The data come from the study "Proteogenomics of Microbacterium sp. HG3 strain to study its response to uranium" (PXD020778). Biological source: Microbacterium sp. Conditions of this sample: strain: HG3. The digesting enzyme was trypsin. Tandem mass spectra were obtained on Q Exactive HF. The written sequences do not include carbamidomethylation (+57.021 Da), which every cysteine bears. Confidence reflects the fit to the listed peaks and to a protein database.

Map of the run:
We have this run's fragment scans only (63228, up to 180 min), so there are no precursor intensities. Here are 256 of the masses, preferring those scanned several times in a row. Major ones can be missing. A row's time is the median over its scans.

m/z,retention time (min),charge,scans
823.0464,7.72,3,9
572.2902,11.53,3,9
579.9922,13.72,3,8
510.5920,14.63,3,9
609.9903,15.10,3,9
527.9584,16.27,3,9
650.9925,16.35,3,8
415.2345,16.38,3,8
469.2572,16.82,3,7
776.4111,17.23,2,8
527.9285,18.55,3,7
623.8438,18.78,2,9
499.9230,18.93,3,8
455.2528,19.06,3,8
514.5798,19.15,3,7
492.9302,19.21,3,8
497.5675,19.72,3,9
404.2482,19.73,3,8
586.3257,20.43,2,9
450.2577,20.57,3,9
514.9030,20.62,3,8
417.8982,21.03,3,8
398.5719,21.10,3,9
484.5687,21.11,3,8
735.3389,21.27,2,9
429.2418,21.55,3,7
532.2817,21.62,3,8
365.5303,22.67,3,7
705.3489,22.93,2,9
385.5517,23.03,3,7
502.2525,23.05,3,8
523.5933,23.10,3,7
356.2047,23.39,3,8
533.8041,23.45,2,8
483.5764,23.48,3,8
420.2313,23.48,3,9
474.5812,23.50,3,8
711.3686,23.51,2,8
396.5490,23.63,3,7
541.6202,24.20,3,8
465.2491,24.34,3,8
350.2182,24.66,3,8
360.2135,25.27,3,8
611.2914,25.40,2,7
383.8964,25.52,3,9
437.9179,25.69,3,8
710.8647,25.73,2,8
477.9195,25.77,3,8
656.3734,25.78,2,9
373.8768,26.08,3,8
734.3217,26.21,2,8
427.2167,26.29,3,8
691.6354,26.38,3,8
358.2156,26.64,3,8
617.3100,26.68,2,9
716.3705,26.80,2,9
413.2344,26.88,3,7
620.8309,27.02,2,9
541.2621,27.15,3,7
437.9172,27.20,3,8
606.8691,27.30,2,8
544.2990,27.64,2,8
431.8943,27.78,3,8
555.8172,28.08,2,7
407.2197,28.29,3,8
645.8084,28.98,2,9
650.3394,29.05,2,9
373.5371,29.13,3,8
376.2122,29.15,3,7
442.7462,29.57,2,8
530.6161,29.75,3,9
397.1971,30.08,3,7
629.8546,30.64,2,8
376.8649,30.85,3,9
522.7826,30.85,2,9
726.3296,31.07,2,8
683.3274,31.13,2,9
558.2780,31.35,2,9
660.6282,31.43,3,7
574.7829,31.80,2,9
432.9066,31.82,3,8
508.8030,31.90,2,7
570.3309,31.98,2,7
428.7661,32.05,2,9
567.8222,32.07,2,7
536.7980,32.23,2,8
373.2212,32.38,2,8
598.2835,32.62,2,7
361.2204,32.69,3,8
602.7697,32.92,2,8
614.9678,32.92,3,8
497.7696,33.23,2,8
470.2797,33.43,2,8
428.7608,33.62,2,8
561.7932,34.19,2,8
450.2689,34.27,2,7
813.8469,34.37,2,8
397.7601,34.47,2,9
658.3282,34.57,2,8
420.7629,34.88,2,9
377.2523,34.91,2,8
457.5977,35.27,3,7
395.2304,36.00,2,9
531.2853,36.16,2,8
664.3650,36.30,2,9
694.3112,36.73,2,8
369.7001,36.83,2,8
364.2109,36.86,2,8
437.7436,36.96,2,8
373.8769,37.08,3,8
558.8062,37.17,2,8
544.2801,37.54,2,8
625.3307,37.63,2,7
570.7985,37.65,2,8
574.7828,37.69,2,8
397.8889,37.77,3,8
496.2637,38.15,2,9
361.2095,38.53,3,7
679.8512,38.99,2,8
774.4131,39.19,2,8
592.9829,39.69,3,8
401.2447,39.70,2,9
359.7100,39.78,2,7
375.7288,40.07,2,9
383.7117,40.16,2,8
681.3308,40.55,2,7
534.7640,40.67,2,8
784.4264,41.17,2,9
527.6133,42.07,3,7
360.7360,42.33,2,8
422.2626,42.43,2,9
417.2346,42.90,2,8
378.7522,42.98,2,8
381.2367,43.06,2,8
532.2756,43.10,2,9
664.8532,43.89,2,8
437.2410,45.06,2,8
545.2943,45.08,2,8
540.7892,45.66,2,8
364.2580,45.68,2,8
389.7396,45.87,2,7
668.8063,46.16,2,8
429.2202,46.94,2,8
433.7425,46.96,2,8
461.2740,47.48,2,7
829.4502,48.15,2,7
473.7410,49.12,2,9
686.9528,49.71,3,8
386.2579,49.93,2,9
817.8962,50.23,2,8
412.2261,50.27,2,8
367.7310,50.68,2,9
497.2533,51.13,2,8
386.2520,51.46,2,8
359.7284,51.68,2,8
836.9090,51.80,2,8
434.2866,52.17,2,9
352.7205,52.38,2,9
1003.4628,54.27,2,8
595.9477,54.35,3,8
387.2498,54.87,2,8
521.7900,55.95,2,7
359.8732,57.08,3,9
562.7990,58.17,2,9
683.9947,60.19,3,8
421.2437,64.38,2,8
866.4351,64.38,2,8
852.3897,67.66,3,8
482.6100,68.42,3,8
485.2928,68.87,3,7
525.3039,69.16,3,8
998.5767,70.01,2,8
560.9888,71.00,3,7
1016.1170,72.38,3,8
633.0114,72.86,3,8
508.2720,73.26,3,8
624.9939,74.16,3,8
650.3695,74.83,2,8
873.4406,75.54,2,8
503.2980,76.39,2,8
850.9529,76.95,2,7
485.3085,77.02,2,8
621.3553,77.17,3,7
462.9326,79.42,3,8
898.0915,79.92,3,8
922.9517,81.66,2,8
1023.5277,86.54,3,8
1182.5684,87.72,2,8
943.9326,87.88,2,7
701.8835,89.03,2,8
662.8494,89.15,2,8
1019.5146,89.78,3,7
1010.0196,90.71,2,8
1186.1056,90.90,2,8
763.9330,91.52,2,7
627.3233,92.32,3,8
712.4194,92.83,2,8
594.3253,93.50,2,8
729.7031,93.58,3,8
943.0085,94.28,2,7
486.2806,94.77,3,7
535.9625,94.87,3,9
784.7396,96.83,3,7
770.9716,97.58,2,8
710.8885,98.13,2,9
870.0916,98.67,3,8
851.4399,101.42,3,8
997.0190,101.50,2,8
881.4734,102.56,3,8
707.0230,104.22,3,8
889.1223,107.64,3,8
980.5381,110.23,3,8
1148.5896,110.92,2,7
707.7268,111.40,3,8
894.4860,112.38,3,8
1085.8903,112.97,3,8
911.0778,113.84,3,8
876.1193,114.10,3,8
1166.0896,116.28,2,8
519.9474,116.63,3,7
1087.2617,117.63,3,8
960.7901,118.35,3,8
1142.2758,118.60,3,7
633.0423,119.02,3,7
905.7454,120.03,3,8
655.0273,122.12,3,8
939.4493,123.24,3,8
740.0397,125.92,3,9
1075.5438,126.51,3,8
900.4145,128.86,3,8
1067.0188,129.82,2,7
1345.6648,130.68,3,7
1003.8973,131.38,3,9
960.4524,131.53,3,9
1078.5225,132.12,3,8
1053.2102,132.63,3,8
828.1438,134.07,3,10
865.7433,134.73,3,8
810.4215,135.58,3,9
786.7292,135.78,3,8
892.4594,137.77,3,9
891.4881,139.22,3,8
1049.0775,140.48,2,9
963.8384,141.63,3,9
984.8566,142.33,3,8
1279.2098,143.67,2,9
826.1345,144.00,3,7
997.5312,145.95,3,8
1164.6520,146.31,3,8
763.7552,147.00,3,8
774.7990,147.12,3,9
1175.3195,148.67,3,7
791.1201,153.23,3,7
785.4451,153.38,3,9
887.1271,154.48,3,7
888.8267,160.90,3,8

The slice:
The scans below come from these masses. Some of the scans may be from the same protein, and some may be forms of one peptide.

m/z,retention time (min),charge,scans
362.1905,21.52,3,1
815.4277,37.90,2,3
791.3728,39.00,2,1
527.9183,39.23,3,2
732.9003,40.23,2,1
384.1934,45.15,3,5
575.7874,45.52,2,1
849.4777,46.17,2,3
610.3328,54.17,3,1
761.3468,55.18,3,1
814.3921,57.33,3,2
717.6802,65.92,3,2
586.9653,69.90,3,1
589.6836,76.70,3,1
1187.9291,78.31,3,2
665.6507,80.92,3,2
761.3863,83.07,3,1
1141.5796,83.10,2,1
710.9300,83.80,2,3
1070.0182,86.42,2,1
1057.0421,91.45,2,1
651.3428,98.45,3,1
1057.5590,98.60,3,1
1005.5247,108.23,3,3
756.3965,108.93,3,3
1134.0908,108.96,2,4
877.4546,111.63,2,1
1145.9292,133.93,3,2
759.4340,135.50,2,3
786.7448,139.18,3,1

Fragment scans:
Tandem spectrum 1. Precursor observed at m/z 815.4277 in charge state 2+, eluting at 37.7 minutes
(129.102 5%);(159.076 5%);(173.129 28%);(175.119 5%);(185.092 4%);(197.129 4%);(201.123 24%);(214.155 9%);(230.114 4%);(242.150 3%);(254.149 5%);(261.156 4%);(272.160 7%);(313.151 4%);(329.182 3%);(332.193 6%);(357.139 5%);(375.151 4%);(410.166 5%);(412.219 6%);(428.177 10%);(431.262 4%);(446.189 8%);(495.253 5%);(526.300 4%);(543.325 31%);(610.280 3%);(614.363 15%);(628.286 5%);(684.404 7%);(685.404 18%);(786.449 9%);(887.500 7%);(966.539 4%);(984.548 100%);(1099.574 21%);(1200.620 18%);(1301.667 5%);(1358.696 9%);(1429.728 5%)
Proposed peptide: SLAGTTDPTTAAPGTIR, 99%
Interpreted peaks:
(129.102 5%) <none>;(159.076 5%) <internal GT>;(173.129 28%) <a2>;(175.119 5%) <y1>;(185.092 4%) <none>;(197.129 4%) <none>;(201.123 24%) <b2>;(214.155 9%) <none>;(230.114 4%) <internal AGT>;(242.150 3%) <internal LAG>;(254.149 5%) <b3-H2O>;(261.156 4%) <none>;(272.160 7%) <b3>;(313.151 4%) <none>;(329.182 3%) <b4>;(332.193 6%) <none>;(357.139 5%) <none>;(375.151 4%) <internal GTTD>;(410.166 5%) <none>;(412.219 6%) <b5-H2O>;(428.177 10%) <none>;(431.262 4%) <none>;(446.189 8%) <none>;(495.253 5%) <none>;(526.300 4%) <y5-NH3>;(543.325 31%) <y5>;(610.280 3%) <none>;(614.363 15%) <y6>;(628.286 5%) <none>;(684.404 7%) <none>;(685.404 18%) <y7>;(786.449 9%) <y8>;(887.500 7%) <y9>;(966.539 4%) <y10-H2O>;(984.548 100%) <y10>;(1099.574 21%) <y11>;(1200.620 18%) <y12>;(1301.667 5%) <y13>;(1358.696 9%) <y14>;(1429.728 5%) <y15>

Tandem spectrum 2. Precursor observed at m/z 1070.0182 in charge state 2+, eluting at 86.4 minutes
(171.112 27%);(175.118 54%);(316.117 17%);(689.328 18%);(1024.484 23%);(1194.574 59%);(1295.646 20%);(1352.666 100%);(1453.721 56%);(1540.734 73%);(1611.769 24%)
Proposed peptide: AVLDEASTGTGLTSFAEWQR, 99%
Interpreted peaks:
(171.112 27%) <b2>;(175.118 54%) <y1>;(316.117 17%) <none>;(689.328 18%) <y5>;(1024.484 23%) <y8>;(1194.574 59%) <y10>;(1295.646 20%) <y11>;(1352.666 100%) <y12>;(1453.721 56%) <y13>;(1540.734 73%) <y14>;(1611.769 24%) <y15>

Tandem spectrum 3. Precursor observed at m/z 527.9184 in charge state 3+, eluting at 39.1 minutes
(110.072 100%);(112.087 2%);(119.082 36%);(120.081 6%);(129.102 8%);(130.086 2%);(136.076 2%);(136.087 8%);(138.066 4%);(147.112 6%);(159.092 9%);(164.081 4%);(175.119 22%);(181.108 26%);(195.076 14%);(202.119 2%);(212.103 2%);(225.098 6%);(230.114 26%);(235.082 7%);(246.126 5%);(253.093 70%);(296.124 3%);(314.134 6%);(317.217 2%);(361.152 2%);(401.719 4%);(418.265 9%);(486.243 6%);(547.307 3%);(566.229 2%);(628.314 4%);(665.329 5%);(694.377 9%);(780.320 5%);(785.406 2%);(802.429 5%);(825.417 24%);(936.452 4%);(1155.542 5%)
Proposed peptide: HDPTDVDWLGRDR, 90%
Interpreted peaks:
(110.072 100%) <immonium H>;(112.087 2%) <immonium R-NH3>;(119.082 36%) <none>;(120.081 6%) <none>;(129.102 8%) <none>;(130.086 2%) <none>;(136.076 2%) <none>;(136.087 8%) <none>;(138.066 4%) <none>;(147.112 6%) <none>;(159.092 9%) <immonium W>;(164.081 4%) <none>;(175.119 22%) <y1>;(181.108 26%) <none>;(195.076 14%) <none>;(202.119 2%) <none>;(212.103 2%) <none>;(225.098 6%) <a2>;(230.114 26%) <none>;(235.082 7%) <b2-H2O>;(246.126 5%) <none>;(253.093 70%) <b2>;(296.124 3%) <internal DPT-H2O>;(314.134 6%) <internal DPT>;(317.217 2%) <none>;(361.152 2%) <none>;(401.719 4%) <y6(2+)>;(418.265 9%) <none>;(486.243 6%) <y4-NH3>;(547.307 3%) <none>;(566.229 2%) <b5>;(628.314 4%) <none>;(665.329 5%) <y11(2+)>;(694.377 9%) <none>;(780.320 5%) <b7>;(785.406 2%) <y6-NH3>;(802.429 5%) <y6>;(825.417 24%) <none>;(936.452 4%) <none>;(1155.542 5%) <none>
Likely interfering peptide: TQMFETGIK (2+, m/z 527.77): 147.112 -> y1, 230.114 -> b2, 317.217 -> y3, 361.152 -> b3, 418.265 -> y4, 547.307 -> y5, 694.377 -> y6, 825.417 -> y7

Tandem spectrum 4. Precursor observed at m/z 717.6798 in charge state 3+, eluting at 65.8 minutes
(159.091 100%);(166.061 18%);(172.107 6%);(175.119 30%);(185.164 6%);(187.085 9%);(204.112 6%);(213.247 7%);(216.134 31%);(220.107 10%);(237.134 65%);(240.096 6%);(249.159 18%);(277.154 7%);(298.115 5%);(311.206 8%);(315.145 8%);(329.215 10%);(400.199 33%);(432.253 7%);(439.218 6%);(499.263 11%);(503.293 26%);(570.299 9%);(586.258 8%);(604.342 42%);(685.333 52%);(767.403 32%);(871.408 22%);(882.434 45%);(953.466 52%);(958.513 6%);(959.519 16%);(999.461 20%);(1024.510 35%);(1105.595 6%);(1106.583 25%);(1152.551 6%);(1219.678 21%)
Proposed peptide: VHYVADWQQAADYTASVAR, 99%
Interpreted peaks:
(159.091 100%) <immonium W>;(166.061 18%) <none>;(172.107 6%) <none>;(175.119 30%) <y1>;(185.164 6%) <none>;(187.085 9%) <none>;(204.112 6%) <none>;(213.247 7%) <none>;(216.134 31%) <none>;(220.107 10%) <none>;(237.134 65%) <b2>;(240.096 6%) <none>;(249.159 18%) <none>;(277.154 7%) <none>;(298.115 5%) <none>;(311.206 8%) <none>;(315.145 8%) <internal WQ>;(329.215 10%) <none>;(400.199 33%) <b3>;(432.253 7%) <y4>;(439.218 6%) <none>;(499.263 11%) <b4>;(503.293 26%) <y5>;(570.299 9%) <b5>;(586.258 8%) <none>;(604.342 42%) <y6>;(685.333 52%) <b6>;(767.403 32%) <y7>;(871.408 22%) <b7>;(882.434 45%) <y8>;(953.466 52%) <y9>;(958.513 6%) <none>;(959.519 16%) <none>;(999.461 20%) <b8>;(1024.510 35%) <y10>;(1105.595 6%) <none>;(1106.583 25%) <none>;(1152.551 6%) <y11>;(1219.678 21%) <none>

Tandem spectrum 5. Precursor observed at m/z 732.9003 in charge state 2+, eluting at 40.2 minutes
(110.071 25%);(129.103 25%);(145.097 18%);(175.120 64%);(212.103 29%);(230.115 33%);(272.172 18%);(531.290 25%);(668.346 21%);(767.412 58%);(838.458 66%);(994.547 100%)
Proposed peptide: ATGAGLGVAVHAIGDR, 90%
Interpreted peaks:
(110.071 25%) <immonium H>;(129.103 25%) <none>;(145.097 18%) <a2>;(175.120 64%) <y1>;(212.103 29%) <b3-H2O>;(230.115 33%) <b3>;(272.172 18%) <none>;(531.290 25%) <y5>;(668.346 21%) <y6>;(767.412 58%) <y7>;(838.458 66%) <y8>;(994.547 100%) <y10>

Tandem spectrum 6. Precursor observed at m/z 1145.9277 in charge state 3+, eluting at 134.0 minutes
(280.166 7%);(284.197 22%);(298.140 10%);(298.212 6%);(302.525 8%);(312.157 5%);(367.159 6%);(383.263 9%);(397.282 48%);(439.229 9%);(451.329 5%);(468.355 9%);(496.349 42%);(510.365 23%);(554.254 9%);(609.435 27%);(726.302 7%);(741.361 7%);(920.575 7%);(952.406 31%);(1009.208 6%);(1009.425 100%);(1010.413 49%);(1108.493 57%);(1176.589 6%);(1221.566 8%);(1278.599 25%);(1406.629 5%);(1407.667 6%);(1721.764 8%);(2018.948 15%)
Proposed peptide: VLALVLPDVPAESIPSLWEQGIVGPEGDDTYR, 99%
Interpreted peaks:
(280.166 7%) <none>;(284.197 22%) <b3>;(298.140 10%) <internal PAE>;(298.212 6%) <internal LAL>;(302.525 8%) <none>;(312.157 5%) <internal PDV>;(367.159 6%) <none>;(383.263 9%) <none>;(397.282 48%) <b4>;(439.229 9%) <y3>;(451.329 5%) <none>;(468.355 9%) <a5>;(496.349 42%) <b5>;(510.365 23%) <none>;(554.254 9%) <y4>;(609.435 27%) <b6>;(726.302 7%) <y6>;(741.361 7%) <internal PSLWEQ>;(920.575 7%) <b9>;(952.406 31%) <y8>;(1009.208 6%) <none>;(1009.425 100%) <y9>;(1010.413 49%) <none>;(1108.493 57%) <y10>;(1176.589 6%) <none>;(1221.566 8%) <y11>;(1278.599 25%) <y12>;(1406.629 5%) <none>;(1407.667 6%) <none>;(1721.764 8%) <y15>;(2018.948 15%) <y18>

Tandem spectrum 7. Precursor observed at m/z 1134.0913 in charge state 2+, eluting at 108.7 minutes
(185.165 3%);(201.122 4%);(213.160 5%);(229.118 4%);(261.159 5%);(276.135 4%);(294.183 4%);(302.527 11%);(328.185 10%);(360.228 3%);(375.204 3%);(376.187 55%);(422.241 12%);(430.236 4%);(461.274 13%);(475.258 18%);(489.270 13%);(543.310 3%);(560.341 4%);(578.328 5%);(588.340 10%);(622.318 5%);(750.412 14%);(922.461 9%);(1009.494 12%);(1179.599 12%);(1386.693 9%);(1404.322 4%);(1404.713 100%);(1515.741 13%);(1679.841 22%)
Proposed peptide: LFDIVFQPQGLSGDATGVGAFK, 99%
Interpreted peaks:
(185.165 3%) <internal IV-CO>;(201.122 4%) <internal LS>;(213.160 5%) <internal IV>;(229.118 4%) <internal DI>;(261.159 5%) <b2>;(276.135 4%) <internal FQ>;(294.183 4%) <y2>;(302.527 11%) <none>;(328.185 10%) <internal DIV>;(360.228 3%) <internal IVF>;(375.204 3%) <internal VFQ>;(376.187 55%) <b3>;(422.241 12%) <y4>;(430.236 4%) <none>;(461.274 13%) <a4>;(475.258 18%) <internal FDIV>;(489.270 13%) <b4>;(543.310 3%) <none>;(560.341 4%) <a5>;(578.328 5%) <y6>;(588.340 10%) <b5>;(622.318 5%) <none>;(750.412 14%) <y8>;(922.461 9%) <y10>;(1009.494 12%) <y11>;(1179.599 12%) <y13>;(1386.693 9%) <y15-H2O>;(1404.322 4%) <none>;(1404.713 100%) <y15>;(1515.741 13%) <y16-NH3>;(1679.841 22%) <y17>

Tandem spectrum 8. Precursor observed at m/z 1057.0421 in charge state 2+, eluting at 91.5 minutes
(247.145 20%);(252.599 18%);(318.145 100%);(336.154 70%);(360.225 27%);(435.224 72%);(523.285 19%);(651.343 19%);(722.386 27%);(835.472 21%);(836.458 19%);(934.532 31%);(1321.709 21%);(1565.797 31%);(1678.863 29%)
Proposed peptide: unknown

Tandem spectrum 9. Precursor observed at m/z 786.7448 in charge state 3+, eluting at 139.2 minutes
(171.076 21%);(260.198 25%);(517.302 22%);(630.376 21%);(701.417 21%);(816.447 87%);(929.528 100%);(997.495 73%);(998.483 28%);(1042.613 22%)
Proposed peptide: TPGAAVEGLSGGMSTLIDALAADLK, 90%
Interpreted peaks:
(171.076 21%) <none>;(260.198 25%) <y2>;(517.302 22%) <y5>;(630.376 21%) <y6>;(701.417 21%) <y7>;(816.447 87%) <y8>;(929.528 100%) <y9>;(997.495 73%) <b12>;(998.483 28%) <none>;(1042.613 22%) <y10>

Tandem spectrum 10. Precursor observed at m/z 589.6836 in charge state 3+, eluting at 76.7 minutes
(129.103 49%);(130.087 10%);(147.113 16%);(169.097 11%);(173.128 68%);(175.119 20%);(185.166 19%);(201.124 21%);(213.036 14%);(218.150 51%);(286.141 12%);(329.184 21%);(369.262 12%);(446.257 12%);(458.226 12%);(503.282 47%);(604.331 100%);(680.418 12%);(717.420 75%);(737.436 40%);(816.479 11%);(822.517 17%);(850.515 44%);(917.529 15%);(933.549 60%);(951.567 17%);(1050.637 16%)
Proposed peptide: VLRVPDGLTVLTGVEAK, 99%
Interpreted peaks:
(129.103 49%) <y1-H2O>;(130.087 10%) <y1-NH3>;(147.113 16%) <y1>;(169.097 11%) <none>;(173.128 68%) <none>;(175.119 20%) <none>;(185.166 19%) <a2>;(201.124 21%) <y2-NH3>;(213.036 14%) <none>;(218.150 51%) <y2>;(286.141 12%) <internal DGL>;(329.184 21%) <y3-H2O>;(369.262 12%) <b3>;(446.257 12%) <y4>;(458.226 12%) <none>;(503.282 47%) <y5>;(604.331 100%) <y6>;(680.418 12%) <b6>;(717.420 75%) <y7>;(737.436 40%) <b7>;(816.479 11%) <y8>;(822.517 17%) <a8>;(850.515 44%) <b8>;(917.529 15%) <y9>;(933.549 60%) <b9-H2O>;(951.567 17%) <b9>;(1050.637 16%) <b10>

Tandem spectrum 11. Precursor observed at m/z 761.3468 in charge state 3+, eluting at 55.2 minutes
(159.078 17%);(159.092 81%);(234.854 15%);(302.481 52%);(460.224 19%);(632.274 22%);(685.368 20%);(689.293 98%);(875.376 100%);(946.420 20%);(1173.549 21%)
Proposed peptide: YHSLALASDGSAYAWGGDNNGR, 90%
Interpreted peaks:
(159.078 17%) <internal AS>;(159.092 81%) <immonium W>;(234.854 15%) <none>;(302.481 52%) <none>;(460.224 19%) <y4>;(632.274 22%) <y6>;(685.368 20%) <b6>;(689.293 98%) <y7>;(875.376 100%) <y8>;(946.420 20%) <y9>;(1173.549 21%) <b12>

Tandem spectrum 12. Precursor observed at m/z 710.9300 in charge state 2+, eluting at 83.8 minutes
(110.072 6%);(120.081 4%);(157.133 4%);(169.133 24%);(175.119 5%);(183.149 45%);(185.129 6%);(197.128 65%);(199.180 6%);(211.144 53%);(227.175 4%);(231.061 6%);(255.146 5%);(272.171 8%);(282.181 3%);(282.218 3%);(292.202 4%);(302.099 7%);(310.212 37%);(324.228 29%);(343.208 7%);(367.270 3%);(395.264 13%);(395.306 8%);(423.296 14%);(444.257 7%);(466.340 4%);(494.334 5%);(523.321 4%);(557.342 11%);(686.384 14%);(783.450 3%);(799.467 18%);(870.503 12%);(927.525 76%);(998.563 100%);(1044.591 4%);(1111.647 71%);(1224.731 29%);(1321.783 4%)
Proposed peptide: VPIIAGAIELTAPR, 99%
Interpreted peaks:
(110.072 6%) <none>;(120.081 4%) <none>;(157.133 4%) <internal IA-CO>;(169.133 24%) <a2>;(175.119 5%) <y1>;(183.149 45%) <internal PI-CO>;(185.129 6%) <internal IA>;(197.128 65%) <b2>;(199.180 6%) <internal II-CO>;(211.144 53%) <internal PI>;(227.175 4%) <internal II>;(231.061 6%) <none>;(255.146 5%) <y2-NH3>;(272.171 8%) <y2>;(282.181 3%) <none>;(282.218 3%) <a3>;(292.202 4%) <b3-H2O>;(302.099 7%) <none>;(310.212 37%) <b3>;(324.228 29%) <internal PII>;(343.208 7%) <y3>;(367.270 3%) <none>;(395.264 13%) <internal PIIA>;(395.306 8%) <none>;(423.296 14%) <b4>;(444.257 7%) <y4>;(466.340 4%) <a5>;(494.334 5%) <b5>;(523.321 4%) <internal PIIAGA>;(557.342 11%) <y5>;(686.384 14%) <y6>;(783.450 3%) <none>;(799.467 18%) <y7>;(870.503 12%) <y8>;(927.525 76%) <y9>;(998.563 100%) <y10>;(1044.591 4%) <none>;(1111.647 71%) <y11>;(1224.731 29%) <y12>;(1321.783 4%) <y13>

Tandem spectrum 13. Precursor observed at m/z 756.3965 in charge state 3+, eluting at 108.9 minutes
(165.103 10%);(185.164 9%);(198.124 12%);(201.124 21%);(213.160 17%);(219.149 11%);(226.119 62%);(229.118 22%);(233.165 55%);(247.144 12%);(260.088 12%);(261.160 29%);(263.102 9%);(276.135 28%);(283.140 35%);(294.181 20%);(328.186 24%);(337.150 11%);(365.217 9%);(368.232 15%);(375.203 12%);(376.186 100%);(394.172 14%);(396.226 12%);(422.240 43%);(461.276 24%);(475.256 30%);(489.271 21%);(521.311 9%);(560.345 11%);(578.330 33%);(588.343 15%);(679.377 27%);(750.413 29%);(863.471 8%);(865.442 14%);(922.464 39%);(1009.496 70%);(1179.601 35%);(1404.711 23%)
The same neutral mass as scan 7, at another charge and at about the same time. Shared peaks include that scan's y2, y4, y6, y8, y10, y11, y13 and y15.
Proposed peptide: LFDIVFQPQGLSGDATGVGAFK, 99%
Interpreted peaks:
(165.103 10%) <none>;(185.164 9%) <internal IV-CO>;(198.124 12%) <internal QP-CO>;(201.124 21%) <internal LS>;(213.160 17%) <internal IV>;(219.149 11%) <internal VF-CO>;(226.119 62%) <internal QP>;(229.118 22%) <internal DI>;(233.165 55%) <a2>;(247.144 12%) <internal VF>;(260.088 12%) <internal SGD>;(261.160 29%) <b2>;(263.102 9%) <internal FD>;(276.135 28%) <internal FQ>;(283.140 35%) <internal PQG>;(294.181 20%) <y2>;(328.186 24%) <internal DIV>;(337.150 11%) <none>;(365.217 9%) <y3>;(368.232 15%) <none>;(375.203 12%) <internal VFQ>;(376.186 100%) <b3>;(394.172 14%) <none>;(396.226 12%) <internal PQGL>;(422.240 43%) <y4>;(461.276 24%) <a4>;(475.256 30%) <internal FDIV>;(489.271 21%) <b4>;(521.311 9%) <y5>;(560.345 11%) <a5>;(578.330 33%) <y6>;(588.343 15%) <b5>;(679.377 27%) <y7>;(750.413 29%) <y8>;(863.471 8%) <b7>;(865.442 14%) <y9>;(922.464 39%) <y10>;(1009.496 70%) <y11>;(1179.601 35%) <y13>;(1404.711 23%) <y15>

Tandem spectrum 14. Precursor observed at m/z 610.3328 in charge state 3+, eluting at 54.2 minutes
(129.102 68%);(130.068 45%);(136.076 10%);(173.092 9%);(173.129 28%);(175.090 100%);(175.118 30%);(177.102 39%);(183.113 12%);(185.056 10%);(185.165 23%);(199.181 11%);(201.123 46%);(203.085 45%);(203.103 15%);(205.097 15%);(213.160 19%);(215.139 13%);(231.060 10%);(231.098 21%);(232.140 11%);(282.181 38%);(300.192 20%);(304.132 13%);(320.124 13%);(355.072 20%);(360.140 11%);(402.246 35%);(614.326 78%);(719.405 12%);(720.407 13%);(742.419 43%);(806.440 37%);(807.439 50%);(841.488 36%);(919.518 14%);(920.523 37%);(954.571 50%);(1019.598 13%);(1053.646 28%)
Proposed peptide: MATEETLVLVKPDGVAR, 99%
Interpreted peaks:
(129.102 68%) <none>;(130.068 45%) <none>;(136.076 10%) <none>;(173.092 9%) <internal AT>;(173.129 28%) <none>;(175.090 100%) <a2>;(175.118 30%) <y1>;(177.102 39%) <none>;(183.113 12%) <none>;(185.056 10%) <none>;(185.165 23%) <internal LV-CO>;(199.181 11%) <none>;(201.123 46%) <none>;(203.085 45%) <b2>;(203.103 15%) <internal TE-CO>;(205.097 15%) <none>;(213.160 19%) <internal LV>;(215.139 13%) <internal TL>;(231.060 10%) <none>;(231.098 21%) <internal TE>;(232.140 11%) <none>;(282.181 38%) <none>;(300.192 20%) <none>;(304.132 13%) <b3>;(320.124 13%) <none>;(355.072 20%) <none>;(360.140 11%) <internal TEE>;(402.246 35%) <y4>;(614.326 78%) <y6>;(719.405 12%) <none>;(720.407 13%) <none>;(742.419 43%) <y7>;(806.440 37%) <none>;(807.439 50%) <none>;(841.488 36%) <y8>;(919.518 14%) <none>;(920.523 37%) <none>;(954.571 50%) <y9>;(1019.598 13%) <none>;(1053.646 28%) <y10>

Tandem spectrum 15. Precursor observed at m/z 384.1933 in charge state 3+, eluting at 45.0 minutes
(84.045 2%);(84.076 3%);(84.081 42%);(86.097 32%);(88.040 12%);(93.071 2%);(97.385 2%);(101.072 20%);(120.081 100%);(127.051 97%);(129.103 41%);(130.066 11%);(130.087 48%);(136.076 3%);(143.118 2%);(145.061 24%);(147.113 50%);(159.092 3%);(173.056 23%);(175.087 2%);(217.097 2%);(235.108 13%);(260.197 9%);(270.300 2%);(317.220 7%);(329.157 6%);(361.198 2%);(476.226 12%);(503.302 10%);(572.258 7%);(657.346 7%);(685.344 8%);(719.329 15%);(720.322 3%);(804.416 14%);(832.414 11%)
Proposed peptide: GDFGRDWGLK, 99%
Interpreted peaks:
(84.045 2%) <none>;(84.076 3%) <none>;(84.081 42%) <immonium K-NH3>;(86.097 32%) <immonium L/I>;(88.040 12%) <immonium D>;(93.071 2%) <none>;(97.385 2%) <none>;(101.072 20%) <none>;(120.081 100%) <immonium F>;(127.051 97%) <none>;(129.103 41%) <y1-H2O>;(130.066 11%) <none>;(130.087 48%) <y1-NH3>;(136.076 3%) <none>;(143.118 2%) <none>;(145.061 24%) <a2>;(147.113 50%) <y1>;(159.092 3%) <immonium W>;(173.056 23%) <b2>;(175.087 2%) <none>;(217.097 2%) <none>;(235.108 13%) <none>;(260.197 9%) <y2>;(270.300 2%) <none>;(317.220 7%) <y3>;(329.157 6%) <internal GRD>;(361.198 2%) <internal FGR>;(476.226 12%) <internal DFGR>;(503.302 10%) <y4>;(572.258 7%) <none>;(657.346 7%) <none>;(685.344 8%) <none>;(719.329 15%) <none>;(720.322 3%) <none>;(804.416 14%) <none>;(832.414 11%) <none>

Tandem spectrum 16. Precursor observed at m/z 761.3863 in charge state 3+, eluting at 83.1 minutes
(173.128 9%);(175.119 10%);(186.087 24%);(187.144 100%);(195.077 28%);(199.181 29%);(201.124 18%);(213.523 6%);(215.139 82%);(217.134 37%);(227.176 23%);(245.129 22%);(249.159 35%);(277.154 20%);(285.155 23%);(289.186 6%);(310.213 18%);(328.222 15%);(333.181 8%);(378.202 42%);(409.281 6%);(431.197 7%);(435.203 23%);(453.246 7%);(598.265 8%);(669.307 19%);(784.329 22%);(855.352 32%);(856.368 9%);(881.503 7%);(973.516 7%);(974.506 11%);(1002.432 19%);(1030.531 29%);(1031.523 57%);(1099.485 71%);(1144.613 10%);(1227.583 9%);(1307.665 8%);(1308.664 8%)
Proposed peptide: ILTVTSVGGAVGQPFADAYCGAK, 90%
Interpreted peaks:
(173.128 9%) <none>;(175.119 10%) <none>;(186.087 24%) <internal GGA>;(187.144 100%) <none>;(195.077 28%) <none>;(199.181 29%) <a2>;(201.124 18%) <y2-NH3>;(213.523 6%) <none>;(215.139 82%) <none>;(217.134 37%) <none>;(227.176 23%) <b2>;(245.129 22%) <none>;(249.159 35%) <none>;(277.154 20%) <none>;(285.155 23%) <internal VGQ>;(289.186 6%) <none>;(310.213 18%) <b3-H2O>;(328.222 15%) <b3>;(333.181 8%) <none>;(378.202 42%) <none>;(409.281 6%) <b4-H2O>;(431.197 7%) <none>;(435.203 23%) <y4>;(453.246 7%) <none>;(598.265 8%) <y5>;(669.307 19%) <y6>;(784.329 22%) <y7>;(855.352 32%) <y8>;(856.368 9%) <none>;(881.503 7%) <b10-H2O>;(973.516 7%) <none>;(974.506 11%) <none>;(1002.432 19%) <y9>;(1030.531 29%) <none>;(1031.523 57%) <none>;(1099.485 71%) <y10>;(1144.613 10%) <none>;(1227.583 9%) <none>;(1307.665 8%) <none>;(1308.664 8%) <none>

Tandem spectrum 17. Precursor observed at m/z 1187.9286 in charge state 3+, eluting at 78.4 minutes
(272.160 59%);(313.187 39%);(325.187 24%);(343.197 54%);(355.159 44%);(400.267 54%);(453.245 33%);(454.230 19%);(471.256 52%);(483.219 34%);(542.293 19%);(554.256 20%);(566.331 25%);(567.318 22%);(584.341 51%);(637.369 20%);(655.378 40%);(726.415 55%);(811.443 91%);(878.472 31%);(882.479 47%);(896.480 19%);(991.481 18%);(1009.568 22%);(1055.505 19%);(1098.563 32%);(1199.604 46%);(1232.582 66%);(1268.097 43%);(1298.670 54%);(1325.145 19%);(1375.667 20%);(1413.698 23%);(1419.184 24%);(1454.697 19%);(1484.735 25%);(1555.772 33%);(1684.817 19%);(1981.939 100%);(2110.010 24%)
Proposed peptide: SALAQIAASTIAPAADGAPEAEAADVTSEAPAGADRPK, 99%
Interpreted peaks:
(272.160 59%) <b3>;(313.187 39%) <internal LAQ>;(325.187 24%) <b4-H2O>;(343.197 54%) <b4>;(355.159 44%) <internal PAAD>;(400.267 54%) <y3>;(453.245 33%) <b5-H2O>;(454.230 19%) <b5-NH3>;(471.256 52%) <b5>;(483.219 34%) <internal PAADGA>;(542.293 19%) <none>;(554.256 20%) <none>;(566.331 25%) <b6-H2O>;(567.318 22%) <b6-NH3>;(584.341 51%) <b6>;(637.369 20%) <b7-H2O>;(655.378 40%) <b7>;(726.415 55%) <b8>;(811.443 91%) <y8>;(878.472 31%) <none>;(882.479 47%) <y9>;(896.480 19%) <b10-H2O>;(991.481 18%) <y20(2+)>;(1009.568 22%) <b11-H2O>;(1055.505 19%) <y22(2+)>;(1098.563 32%) <y11>;(1199.604 46%) <y12>;(1232.582 66%) <y26(2+)>;(1268.097 43%) <y27(2+)>;(1298.670 54%) <y13>;(1325.145 19%) <none>;(1375.667 20%) <none>;(1413.698 23%) <y14>;(1419.184 24%) <none>;(1454.697 19%) <none>;(1484.735 25%) <y15>;(1555.772 33%) <y16>;(1684.817 19%) <y17>;(1981.939 100%) <y20>;(2110.010 24%) <y22>

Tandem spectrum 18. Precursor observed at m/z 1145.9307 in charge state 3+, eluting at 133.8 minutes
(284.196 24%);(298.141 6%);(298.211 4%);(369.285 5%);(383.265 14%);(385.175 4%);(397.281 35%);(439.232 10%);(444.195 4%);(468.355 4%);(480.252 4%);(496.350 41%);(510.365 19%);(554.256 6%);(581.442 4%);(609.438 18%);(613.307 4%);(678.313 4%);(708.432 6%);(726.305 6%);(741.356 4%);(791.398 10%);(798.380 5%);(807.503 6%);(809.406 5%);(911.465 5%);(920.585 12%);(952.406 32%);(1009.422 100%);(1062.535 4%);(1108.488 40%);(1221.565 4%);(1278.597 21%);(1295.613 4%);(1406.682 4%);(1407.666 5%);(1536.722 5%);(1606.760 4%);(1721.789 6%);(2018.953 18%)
Same precursor as scan 6 and at about the same time. The peaks in common include that scan's y6, y8, y9, y10, y11, y12, y15 and y18.
Proposed peptide: VLALVLPDVPAESIPSLWEQGIVGPEGDDTYR, 99%
Interpreted peaks:
(284.196 24%) <b3>;(298.141 6%) <internal PAE>;(298.211 4%) <internal LAL>;(369.285 5%) <a4>;(383.265 14%) <none>;(385.175 4%) <internal PAES>;(397.281 35%) <b4>;(439.232 10%) <y3>;(444.195 4%) <none>;(468.355 4%) <a5>;(480.252 4%) <none>;(496.350 41%) <b5>;(510.365 19%) <none>;(554.256 6%) <y4>;(581.442 4%) <a6>;(609.438 18%) <b6>;(613.307 4%) <none>;(678.313 4%) <none>;(708.432 6%) <none>;(726.305 6%) <y6>;(741.356 4%) <internal PSLWEQ>;(791.398 10%) <none>;(798.380 5%) <none>;(807.503 6%) <none>;(809.406 5%) <none>;(911.465 5%) <none>;(920.585 12%) <b9>;(952.406 32%) <y8>;(1009.422 100%) <y9>;(1062.535 4%) <none>;(1108.488 40%) <y10>;(1221.565 4%) <y11>;(1278.597 21%) <y12>;(1295.613 4%) <none>;(1406.682 4%) <y13>;(1407.666 5%) <none>;(1536.722 5%) <none>;(1606.760 4%) <none>;(1721.789 6%) <y15>;(2018.953 18%) <y18>

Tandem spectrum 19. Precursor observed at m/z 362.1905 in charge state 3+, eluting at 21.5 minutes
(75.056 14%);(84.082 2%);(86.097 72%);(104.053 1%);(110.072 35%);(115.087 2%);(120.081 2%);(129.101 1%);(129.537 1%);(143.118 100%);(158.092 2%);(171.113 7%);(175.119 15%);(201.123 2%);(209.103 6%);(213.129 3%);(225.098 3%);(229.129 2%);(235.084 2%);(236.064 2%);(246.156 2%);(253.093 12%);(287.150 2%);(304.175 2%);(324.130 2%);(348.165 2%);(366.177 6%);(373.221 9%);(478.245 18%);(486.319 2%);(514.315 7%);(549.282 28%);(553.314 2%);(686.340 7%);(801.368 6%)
Proposed peptide: GIIDHATMAR, 99%
Interpreted peaks:
(75.056 14%) <none>;(84.082 2%) <none>;(86.097 72%) <immonium L/I>;(104.053 1%) <immonium M>;(110.072 35%) <immonium H>;(115.087 2%) <none>;(120.081 2%) <none>;(129.101 1%) <none>;(129.537 1%) <none>;(143.118 100%) <a2>;(158.092 2%) <y1-NH3>;(171.113 7%) <b2>;(175.119 15%) <y1>;(201.123 2%) <none>;(209.103 6%) <internal HA>;(213.129 3%) <none>;(225.098 3%) <internal DH-CO>;(229.129 2%) <y2-NH3>;(235.084 2%) <none>;(236.064 2%) <none>;(246.156 2%) <y2>;(253.093 12%) <internal DH>;(287.150 2%) <none>;(304.175 2%) <none>;(324.130 2%) <internal DHA>;(348.165 2%) <none>;(366.177 6%) <internal IDH>;(373.221 9%) <none>;(478.245 18%) <y4>;(486.319 2%) <none>;(514.315 7%) <none>;(549.282 28%) <y5>;(553.314 2%) <none>;(686.340 7%) <y6>;(801.368 6%) <y7>

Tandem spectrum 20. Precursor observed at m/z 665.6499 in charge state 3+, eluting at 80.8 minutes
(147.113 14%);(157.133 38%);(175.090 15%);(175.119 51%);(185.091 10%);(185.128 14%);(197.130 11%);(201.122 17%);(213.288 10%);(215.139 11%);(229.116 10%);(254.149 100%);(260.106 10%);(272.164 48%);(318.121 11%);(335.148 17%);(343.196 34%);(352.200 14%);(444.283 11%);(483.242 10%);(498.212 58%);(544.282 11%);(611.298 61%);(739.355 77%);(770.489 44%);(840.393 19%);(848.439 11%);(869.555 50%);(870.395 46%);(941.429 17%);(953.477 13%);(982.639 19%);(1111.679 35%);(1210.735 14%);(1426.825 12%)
Proposed peptide: LTHMLEDLTAMQLYCR, 90%
Interpreted peaks:
(147.113 14%) <none>;(157.133 38%) <none>;(175.090 15%) <none>;(175.119 51%) <y1>;(185.091 10%) <none>;(185.128 14%) <none>;(197.130 11%) <b2-H2O>;(201.122 17%) <internal DL-CO>;(213.288 10%) <none>;(215.139 11%) <b2>;(229.116 10%) <internal DL>;(254.149 100%) <none>;(260.106 10%) <internal MQ>;(272.164 48%) <none>;(318.121 11%) <y2-NH3>;(335.148 17%) <y2>;(343.196 34%) <none>;(352.200 14%) <b3>;(444.283 11%) <none>;(483.242 10%) <b4>;(498.212 58%) <y3>;(544.282 11%) <none>;(611.298 61%) <y4>;(739.355 77%) <y5>;(770.489 44%) <none>;(840.393 19%) <b7>;(848.439 11%) <none>;(869.555 50%) <none>;(870.395 46%) <y6>;(941.429 17%) <y7>;(953.477 13%) <b8>;(982.639 19%) <none>;(1111.679 35%) <none>;(1210.735 14%) <none>;(1426.825 12%) <none>
Likely interfering peptide: GTLAINSEVEIVGLRPTVK (3+, m/z 666.05): 147.113 -> y1, 343.196 -> b4, 444.283 -> y4, 770.489 -> y7, 869.555 -> y8, 982.639 -> y9, 1111.679 -> y10, 1426.825 -> y13

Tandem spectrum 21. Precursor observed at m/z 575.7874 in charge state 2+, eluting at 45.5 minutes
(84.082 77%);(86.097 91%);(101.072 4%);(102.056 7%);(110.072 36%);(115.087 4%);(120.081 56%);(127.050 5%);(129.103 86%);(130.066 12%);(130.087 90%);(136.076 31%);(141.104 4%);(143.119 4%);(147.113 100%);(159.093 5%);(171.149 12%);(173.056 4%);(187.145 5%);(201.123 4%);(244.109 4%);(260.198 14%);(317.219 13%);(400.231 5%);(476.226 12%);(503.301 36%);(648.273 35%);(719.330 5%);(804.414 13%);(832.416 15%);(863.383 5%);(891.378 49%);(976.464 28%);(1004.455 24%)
The same neutral mass as scan 15, in a different charge state. Shared peaks include that scan's b2, y1, y2, y3 and y4.
Proposed peptide: GDFGRDWGLK, 95%
Interpreted peaks:
(84.082 77%) <immonium K-NH3>;(86.097 91%) <immonium L/I>;(101.072 4%) <none>;(102.056 7%) <none>;(110.072 36%) <none>;(115.087 4%) <none>;(120.081 56%) <immonium F>;(127.050 5%) <none>;(129.103 86%) <y1-H2O>;(130.066 12%) <none>;(130.087 90%) <y1-NH3>;(136.076 31%) <none>;(141.104 4%) <none>;(143.119 4%) <none>;(147.113 100%) <y1>;(159.093 5%) <immonium W>;(171.149 12%) <none>;(173.056 4%) <b2>;(187.145 5%) <none>;(201.123 4%) <none>;(244.109 4%) <internal WG>;(260.198 14%) <y2>;(317.219 13%) <y3>;(400.231 5%) <none>;(476.226 12%) <internal DFGR>;(503.301 36%) <y4>;(648.273 35%) <b6>;(719.330 5%) <none>;(804.414 13%) <none>;(832.416 15%) <none>;(863.383 5%) <a8>;(891.378 49%) <b8>;(976.464 28%) <a9>;(1004.455 24%) <b9>

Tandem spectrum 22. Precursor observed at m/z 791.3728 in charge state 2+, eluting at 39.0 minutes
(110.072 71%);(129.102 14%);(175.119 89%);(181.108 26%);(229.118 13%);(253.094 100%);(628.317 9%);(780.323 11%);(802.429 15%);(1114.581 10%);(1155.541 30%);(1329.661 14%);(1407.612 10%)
The same neutral mass as scan 3, in a different charge state and at about the same time. The peaks in common include scan 3's b2, b7, y1 and y6.
Proposed peptide: HDPTDVDWLGRDR, 90%
Interpreted peaks:
(110.072 71%) <immonium H>;(129.102 14%) <none>;(175.119 89%) <y1>;(181.108 26%) <none>;(229.118 13%) <none>;(253.094 100%) <b2>;(628.317 9%) <none>;(780.323 11%) <b7>;(802.429 15%) <y6>;(1114.581 10%) <none>;(1155.541 30%) <none>;(1329.661 14%) <y11>;(1407.612 10%) <b12>

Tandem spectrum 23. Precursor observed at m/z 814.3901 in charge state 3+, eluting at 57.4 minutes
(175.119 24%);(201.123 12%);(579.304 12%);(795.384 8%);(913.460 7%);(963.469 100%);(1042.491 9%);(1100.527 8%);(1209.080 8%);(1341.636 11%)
Proposed peptide: ISVGGHQYAEVAEHPATDFAWR, 90%
Interpreted peaks:
(175.119 24%) <y1>;(201.123 12%) <b2>;(579.304 12%) <y4>;(795.384 8%) <y6>;(913.460 7%) <b9>;(963.469 100%) <y8>;(1042.491 9%) <b10>;(1100.527 8%) <y9>;(1209.080 8%) <none>;(1341.636 11%) <b13>

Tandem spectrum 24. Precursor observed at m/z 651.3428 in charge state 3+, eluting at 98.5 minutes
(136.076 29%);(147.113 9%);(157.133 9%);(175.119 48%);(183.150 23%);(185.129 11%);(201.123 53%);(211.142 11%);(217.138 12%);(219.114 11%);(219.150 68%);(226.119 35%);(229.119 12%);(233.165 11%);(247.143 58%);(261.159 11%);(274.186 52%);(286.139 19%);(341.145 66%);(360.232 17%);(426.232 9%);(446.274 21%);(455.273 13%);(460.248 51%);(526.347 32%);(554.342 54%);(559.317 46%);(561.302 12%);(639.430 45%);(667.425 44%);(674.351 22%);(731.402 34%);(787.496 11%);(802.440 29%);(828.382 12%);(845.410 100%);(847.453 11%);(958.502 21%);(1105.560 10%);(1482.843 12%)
Proposed peptide: VFLASTVEFLGNDVGEVR, 99%
Interpreted peaks:
(136.076 29%) <none>;(147.113 9%) <none>;(157.133 9%) <internal LA-CO>;(175.119 48%) <y1>;(183.150 23%) <none>;(185.129 11%) <internal LA>;(201.123 53%) <internal TV>;(211.142 11%) <none>;(217.138 12%) <none>;(219.114 11%) <none>;(219.150 68%) <a2>;(226.119 35%) <none>;(229.119 12%) <none>;(233.165 11%) <internal FL-CO>;(247.143 58%) <b2>;(261.159 11%) <internal FL>;(274.186 52%) <y2>;(286.139 19%) <none>;(341.145 66%) <none>;(360.232 17%) <b3>;(426.232 9%) <none>;(446.274 21%) <none>;(455.273 13%) <none>;(460.248 51%) <y4>;(526.347 32%) <none>;(554.342 54%) <none>;(559.317 46%) <y5>;(561.302 12%) <none>;(639.430 45%) <none>;(667.425 44%) <none>;(674.351 22%) <y6>;(731.402 34%) <none>;(787.496 11%) <none>;(802.440 29%) <none>;(828.382 12%) <y8-NH3>;(845.410 100%) <y8>;(847.453 11%) <b8>;(958.502 21%) <y9>;(1105.560 10%) <y10>;(1482.843 12%) <none>
Likely interfering peptide: DLGYESADDALAAVDATVR (3+, m/z 651.31): 229.119 -> b2, 286.139 -> b3, 446.274 -> y4, 731.402 -> y7, 802.440 -> y8

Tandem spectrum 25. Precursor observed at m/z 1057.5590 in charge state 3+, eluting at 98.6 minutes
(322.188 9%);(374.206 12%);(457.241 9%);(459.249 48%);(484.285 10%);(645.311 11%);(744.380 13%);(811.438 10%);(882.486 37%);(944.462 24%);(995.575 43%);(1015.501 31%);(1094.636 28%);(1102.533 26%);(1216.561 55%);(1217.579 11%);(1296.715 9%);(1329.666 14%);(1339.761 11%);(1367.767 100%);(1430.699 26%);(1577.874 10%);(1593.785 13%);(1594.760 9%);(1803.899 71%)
Proposed peptide: RLVDAGAQAIVTTAPLYTLNSAAEVADHFR, 99%
Interpreted peaks:
(322.188 9%) <y2>;(374.206 12%) <internal PLY>;(457.241 9%) <none>;(459.249 48%) <y3>;(484.285 10%) <b4>;(645.311 11%) <y5>;(744.380 13%) <y6>;(811.438 10%) <b8>;(882.486 37%) <b9>;(944.462 24%) <y8>;(995.575 43%) <b10>;(1015.501 31%) <y9>;(1094.636 28%) <b11>;(1102.533 26%) <y10>;(1216.561 55%) <y11>;(1217.579 11%) <none>;(1296.715 9%) <b13>;(1329.666 14%) <y12>;(1339.761 11%) <none>;(1367.767 100%) <b14>;(1430.699 26%) <y13>;(1577.874 10%) <b16>;(1593.785 13%) <y14>;(1594.760 9%) <none>;(1803.899 71%) <y16>

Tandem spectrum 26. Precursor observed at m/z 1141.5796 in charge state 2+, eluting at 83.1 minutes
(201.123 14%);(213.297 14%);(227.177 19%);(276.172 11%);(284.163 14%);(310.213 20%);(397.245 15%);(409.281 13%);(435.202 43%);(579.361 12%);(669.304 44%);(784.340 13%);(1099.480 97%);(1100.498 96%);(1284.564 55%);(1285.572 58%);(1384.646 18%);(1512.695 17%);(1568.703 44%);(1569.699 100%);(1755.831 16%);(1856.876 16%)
Same neutral mass as scan 16, in a different charge state and at about the same time. Shared peaks include scan 16's b2, y4, y6, y7 and y10.
Proposed peptide: ILTVTSVGGAVGQPFADAYCGAK, 90%
Interpreted peaks:
(201.123 14%) <y2-NH3>;(213.297 14%) <none>;(227.177 19%) <b2>;(276.172 11%) <none>;(284.163 14%) <none>;(310.213 20%) <b3-H2O>;(397.245 15%) <none>;(409.281 13%) <b4-H2O>;(435.202 43%) <y4>;(579.361 12%) <none>;(669.304 44%) <y6>;(784.340 13%) <y7>;(1099.480 97%) <y10>;(1100.498 96%) <none>;(1284.564 55%) <y12>;(1285.572 58%) <y12 iso1>;(1384.646 18%) <none>;(1512.695 17%) <none>;(1568.703 44%) <y16>;(1569.699 100%) <none>;(1755.831 16%) <none>;(1856.876 16%) <none>

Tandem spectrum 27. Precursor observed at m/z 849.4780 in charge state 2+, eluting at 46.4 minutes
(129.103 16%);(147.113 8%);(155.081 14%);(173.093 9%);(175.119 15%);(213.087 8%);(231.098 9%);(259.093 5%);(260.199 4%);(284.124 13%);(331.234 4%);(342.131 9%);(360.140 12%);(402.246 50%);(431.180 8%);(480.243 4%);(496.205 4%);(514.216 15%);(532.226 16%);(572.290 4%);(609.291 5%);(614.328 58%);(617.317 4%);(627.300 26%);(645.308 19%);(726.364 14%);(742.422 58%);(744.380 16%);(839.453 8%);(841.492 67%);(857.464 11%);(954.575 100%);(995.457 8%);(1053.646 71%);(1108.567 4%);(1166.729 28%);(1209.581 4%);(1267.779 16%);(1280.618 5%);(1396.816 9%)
Compared with scan 14, this peptide measures about 131.04 Da lighter. Recurring here: that scan's y1, y4, y6, y7, y8, y9 and y10. Moved by the same mass: that scan's b3 to 173.093 (b2 here).
Proposed peptide: ATEETLVLVKPDGVAR, 99%
Interpreted peaks:
(129.103 16%) <none>;(147.113 8%) <none>;(155.081 14%) <b2-H2O>;(173.093 9%) <b2>;(175.119 15%) <y1>;(213.087 8%) <internal PD>;(231.098 9%) <internal TE>;(259.093 5%) <internal EE>;(260.199 4%) <none>;(284.124 13%) <b3-H2O>;(331.234 4%) <none>;(342.131 9%) <internal TEE-H2O>;(360.140 12%) <internal TEE>;(402.246 50%) <y4>;(431.180 8%) <b4>;(480.243 4%) <none>;(496.205 4%) <none>;(514.216 15%) <b5-H2O>;(532.226 16%) <b5>;(572.290 4%) <none>;(609.291 5%) <none>;(614.328 58%) <y6>;(617.317 4%) <a6>;(627.300 26%) <b6-H2O>;(645.308 19%) <b6>;(726.364 14%) <b7-H2O>;(742.422 58%) <y7>;(744.380 16%) <b7>;(839.453 8%) <b8-H2O>;(841.492 67%) <y8>;(857.464 11%) <b8>;(954.575 100%) <y9>;(995.457 8%) <none>;(1053.646 71%) <y10>;(1108.567 4%) <none>;(1166.729 28%) <y11>;(1209.581 4%) <none>;(1267.779 16%) <y12>;(1280.618 5%) <none>;(1396.816 9%) <y13>

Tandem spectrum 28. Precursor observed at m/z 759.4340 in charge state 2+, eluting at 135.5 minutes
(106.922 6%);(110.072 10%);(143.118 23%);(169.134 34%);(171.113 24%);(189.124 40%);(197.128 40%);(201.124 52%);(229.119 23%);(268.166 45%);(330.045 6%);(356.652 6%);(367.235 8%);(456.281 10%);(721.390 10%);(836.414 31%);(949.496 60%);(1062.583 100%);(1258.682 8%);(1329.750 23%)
Proposed peptide: DILDELHLLPVAVA, 90%
Interpreted peaks:
(106.922 6%) <none>;(110.072 10%) <immonium H>;(143.118 23%) <none>;(169.134 34%) <internal PV-CO>;(171.113 24%) <y2-H2O>;(189.124 40%) <y2>;(197.128 40%) <internal PV>;(201.124 52%) <a2>;(229.119 23%) <b2>;(268.166 45%) <internal PVA>;(330.045 6%) <none>;(356.652 6%) <none>;(367.235 8%) <internal PVAV>;(456.281 10%) <y5>;(721.390 10%) <none>;(836.414 31%) <b7>;(949.496 60%) <b8>;(1062.583 100%) <b9>;(1258.682 8%) <none>;(1329.750 23%) <b12>

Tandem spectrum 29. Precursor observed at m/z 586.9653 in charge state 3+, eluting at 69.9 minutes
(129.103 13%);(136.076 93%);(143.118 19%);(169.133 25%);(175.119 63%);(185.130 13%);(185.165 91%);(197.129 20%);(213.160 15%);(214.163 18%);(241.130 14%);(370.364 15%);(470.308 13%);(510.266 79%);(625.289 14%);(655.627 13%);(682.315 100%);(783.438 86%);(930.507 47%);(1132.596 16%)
Proposed peptide: IVTRPTDFFGDTFSR, 99%
Interpreted peaks:
(129.103 13%) <none>;(136.076 93%) <none>;(143.118 19%) <none>;(169.133 25%) <none>;(175.119 63%) <y1>;(185.130 13%) <none>;(185.165 91%) <a2>;(197.129 20%) <none>;(213.160 15%) <b2>;(214.163 18%) <none>;(241.130 14%) <none>;(370.364 15%) <none>;(470.308 13%) <b4>;(510.266 79%) <y4>;(625.289 14%) <y5>;(655.627 13%) <none>;(682.315 100%) <y6>;(783.438 86%) <b7>;(930.507 47%) <b8>;(1132.596 16%) <none>

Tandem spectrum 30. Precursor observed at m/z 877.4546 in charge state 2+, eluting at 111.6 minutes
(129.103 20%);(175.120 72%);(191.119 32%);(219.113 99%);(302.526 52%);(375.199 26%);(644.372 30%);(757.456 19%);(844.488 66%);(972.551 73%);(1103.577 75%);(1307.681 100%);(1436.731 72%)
Proposed peptide: FAVEGFMQSLAVVAER, 99%
Interpreted peaks:
(129.103 20%) <none>;(175.120 72%) <y1>;(191.119 32%) <a2>;(219.113 99%) <b2>;(302.526 52%) <none>;(375.199 26%) <y3>;(644.372 30%) <y6>;(757.456 19%) <y7>;(844.488 66%) <y8>;(972.551 73%) <y9>;(1103.577 75%) <y10>;(1307.681 100%) <y12>;(1436.731 72%) <y13>

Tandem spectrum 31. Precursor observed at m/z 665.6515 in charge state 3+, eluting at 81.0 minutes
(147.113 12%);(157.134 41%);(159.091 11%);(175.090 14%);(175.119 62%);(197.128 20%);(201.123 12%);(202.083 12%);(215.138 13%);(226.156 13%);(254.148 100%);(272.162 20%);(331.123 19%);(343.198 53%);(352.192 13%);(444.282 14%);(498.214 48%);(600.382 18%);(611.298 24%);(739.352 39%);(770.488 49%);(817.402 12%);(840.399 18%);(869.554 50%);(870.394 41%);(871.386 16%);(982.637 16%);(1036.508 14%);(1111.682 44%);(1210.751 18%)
The same precursor as scan 20 and at about the same time. Shared peaks include scan 20's b2, b3, b7, y1, y3, y4, y5 and y6.
Proposed peptide: LTHMLEDLTAMQLYCR, 90%
Interpreted peaks:
(147.113 12%) <none>;(157.134 41%) <none>;(159.091 11%) <none>;(175.090 14%) <none>;(175.119 62%) <y1>;(197.128 20%) <b2-H2O>;(201.123 12%) <none>;(202.083 12%) <none>;(215.138 13%) <b2>;(226.156 13%) <none>;(254.148 100%) <none>;(272.162 20%) <none>;(331.123 19%) <none>;(343.198 53%) <none>;(352.192 13%) <b3>;(444.282 14%) <none>;(498.214 48%) <y3>;(600.382 18%) <none>;(611.298 24%) <y4>;(739.352 39%) <y5>;(770.488 49%) <none>;(817.402 12%) <none>;(840.399 18%) <b7>;(869.554 50%) <none>;(870.394 41%) <y6>;(871.386 16%) <none>;(982.637 16%) <none>;(1036.508 14%) <b9-H2O>;(1111.682 44%) <none>;(1210.751 18%) <none>
Likely interfering peptide: GTLAINSEVEIVGLRPTVK (3+, m/z 666.05): 147.113 -> y1, 272.162 -> b3, 343.198 -> b4, 444.282 -> y4, 600.382 -> y5, 770.488 -> y7, 869.554 -> y8, 982.637 -> y9, 1111.682 -> y10, 1210.751 -> y11

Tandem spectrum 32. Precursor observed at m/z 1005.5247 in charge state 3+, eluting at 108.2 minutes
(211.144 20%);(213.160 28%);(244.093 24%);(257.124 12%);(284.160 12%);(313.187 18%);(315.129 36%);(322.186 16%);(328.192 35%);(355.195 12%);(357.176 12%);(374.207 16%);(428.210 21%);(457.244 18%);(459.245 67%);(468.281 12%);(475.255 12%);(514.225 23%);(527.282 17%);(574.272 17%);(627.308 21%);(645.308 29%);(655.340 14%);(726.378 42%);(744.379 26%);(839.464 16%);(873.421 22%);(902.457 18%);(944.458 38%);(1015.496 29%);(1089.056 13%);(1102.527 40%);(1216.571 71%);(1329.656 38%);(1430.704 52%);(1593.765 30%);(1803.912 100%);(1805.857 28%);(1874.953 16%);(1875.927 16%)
Against scan 25, this peptide measures about 156.10 Da lighter. The peaks in common include that scan's y8, y9, y10, y11, y12, y13, y14 and y16. Shifted by that mass: that scan's b8 to 655.340 (b7 here), b9 to 726.378 (b8 here), b10 to 839.464 (b9 here).
Proposed peptide: LVDAGAQAIVTTAPLYTLNSAAEVADHFR, 99%
Interpreted peaks:
(211.144 20%) <internal PL>;(213.160 28%) <b2>;(244.093 24%) <internal DAG>;(257.124 12%) <internal GAQ>;(284.160 12%) <none>;(313.187 18%) <internal QAI>;(315.129 36%) <internal DAGA>;(322.186 16%) <y2>;(328.192 35%) <none>;(355.195 12%) <none>;(357.176 12%) <none>;(374.207 16%) <internal PLY>;(428.210 21%) <y7-H2O(2+)>;(457.244 18%) <none>;(459.245 67%) <y3>;(468.281 12%) <none>;(475.255 12%) <internal PLYT>;(514.225 23%) <none>;(527.282 17%) <b6>;(574.272 17%) <y4>;(627.308 21%) <none>;(645.308 29%) <y5>;(655.340 14%) <b7>;(726.378 42%) <b8>;(744.379 26%) <y6>;(839.464 16%) <b9>;(873.421 22%) <y7>;(902.457 18%) <y16(2+)>;(944.458 38%) <y8>;(1015.496 29%) <y9>;(1089.056 13%) <none>;(1102.527 40%) <y10>;(1216.571 71%) <y11>;(1329.656 38%) <y12>;(1430.704 52%) <y13>;(1593.765 30%) <y14>;(1803.912 100%) <y16>;(1805.857 28%) <none>;(1874.953 16%) <y17>;(1875.927 16%) <none>

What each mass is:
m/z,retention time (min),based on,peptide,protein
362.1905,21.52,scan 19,GIIDHATMAR,Dihydrodipicolinate synthase family protein (A0A4Y4B659)
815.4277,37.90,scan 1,SLAGTTDPTTAAPGTIR,ndk
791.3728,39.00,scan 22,HDPTDVDWLGRDR,-
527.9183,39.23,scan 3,HDPTDVDWLGRDR,-
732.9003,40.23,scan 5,ATGAGLGVAVHAIGDR,Amidohydrolase family protein (A0AAJ5VED0)
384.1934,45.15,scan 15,GDFGRDWGLK,ndk
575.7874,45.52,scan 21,GDFGRDWGLK,ndk
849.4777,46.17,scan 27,ATEETLVLVKPDGVAR,ndk
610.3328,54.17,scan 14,MATEETLVLVKPDGVAR,ndk
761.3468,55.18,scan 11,YHSLALASDGSAYAWGGDNNGR,-
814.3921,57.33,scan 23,ISVGGHQYAEVAEHPATDFAWR,-
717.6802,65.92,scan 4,VHYVADWQQAADYTASVAR,-
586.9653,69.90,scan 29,IVTRPTDFFGDTFSR,-
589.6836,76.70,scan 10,VLRVPDGLTVLTGVEAK,-
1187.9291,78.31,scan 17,SALAQIAASTIAPAADGAPEAEAADVTSEAPAGADRPK,-
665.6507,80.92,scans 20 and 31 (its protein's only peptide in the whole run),LTHMLEDLTAMQLYCR,Acyl-CoA dehydrogenase family protein (A0AAJ5VCZ0) (rests on one peptide)
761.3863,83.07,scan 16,ILTVTSVGGAVGQPFADAYCGAK,SDR family NAD(P)-dependent oxidoreductase (A0ACD4B519)
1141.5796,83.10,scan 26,ILTVTSVGGAVGQPFADAYCGAK,SDR family NAD(P)-dependent oxidoreductase (A0ACD4B519)
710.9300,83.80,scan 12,VPIIAGAIELTAPR,Dihydrodipicolinate synthase family protein (A0A4Y4B659)
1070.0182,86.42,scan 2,AVLDEASTGTGLTSFAEWQR,-
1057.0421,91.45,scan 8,not assigned,-
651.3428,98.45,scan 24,VFLASTVEFLGNDVGEVR,-
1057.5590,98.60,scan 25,RLVDAGAQAIVTTAPLYTLNSAAEVADHFR,Dihydrodipicolinate synthase family protein (A0A4Y4B659)
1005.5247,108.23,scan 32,LVDAGAQAIVTTAPLYTLNSAAEVADHFR,Dihydrodipicolinate synthase family protein (A0A4Y4B659)
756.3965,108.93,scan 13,LFDIVFQPQGLSGDATGVGAFK,Dihydrodipicolinate synthase family protein (A0A4Y4B659)
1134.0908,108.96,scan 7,LFDIVFQPQGLSGDATGVGAFK,Dihydrodipicolinate synthase family protein (A0A4Y4B659)
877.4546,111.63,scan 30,FAVEGFMQSLAVVAER,SDR family NAD(P)-dependent oxidoreductase (A0ACD4B519)
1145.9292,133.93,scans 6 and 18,VLALVLPDVPAESIPSLWEQGIVGPEGDDTYR,-
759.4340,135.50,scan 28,DILDELHLLPVAVA,Dihydrodipicolinate synthase family protein (A0A4Y4B659)
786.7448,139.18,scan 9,TPGAAVEGLSGGMSTLIDALAADLK,-

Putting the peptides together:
- Scans 1, 14, 15, 21 and 27: 4 peptides of Nucleoside-diphosphate kinase (ndk, A0ACD4BAJ8, Microbacterium maritypicum). These scans cover residues 1-17 and 88-114 of its 138 residues.
- Scans 7, 12, 13, 19, 25, 28 and 32: 6 peptides of Dihydrodipicolinate synthase family protein (MLI01_02780, A0A4Y4B659, Microbacterium maritypicum). These scans cover residues 79-92, 99-128, 250-271, 278-287 and 302-315 of its 315 residues.
- Scans 16, 26 and 30: 2 peptides of SDR family NAD(P)-dependent oxidoreductase (NMQ05_15490, A0ACD4B519, Microbacterium maritypicum). These scans cover residues 133-171 of its 275 residues.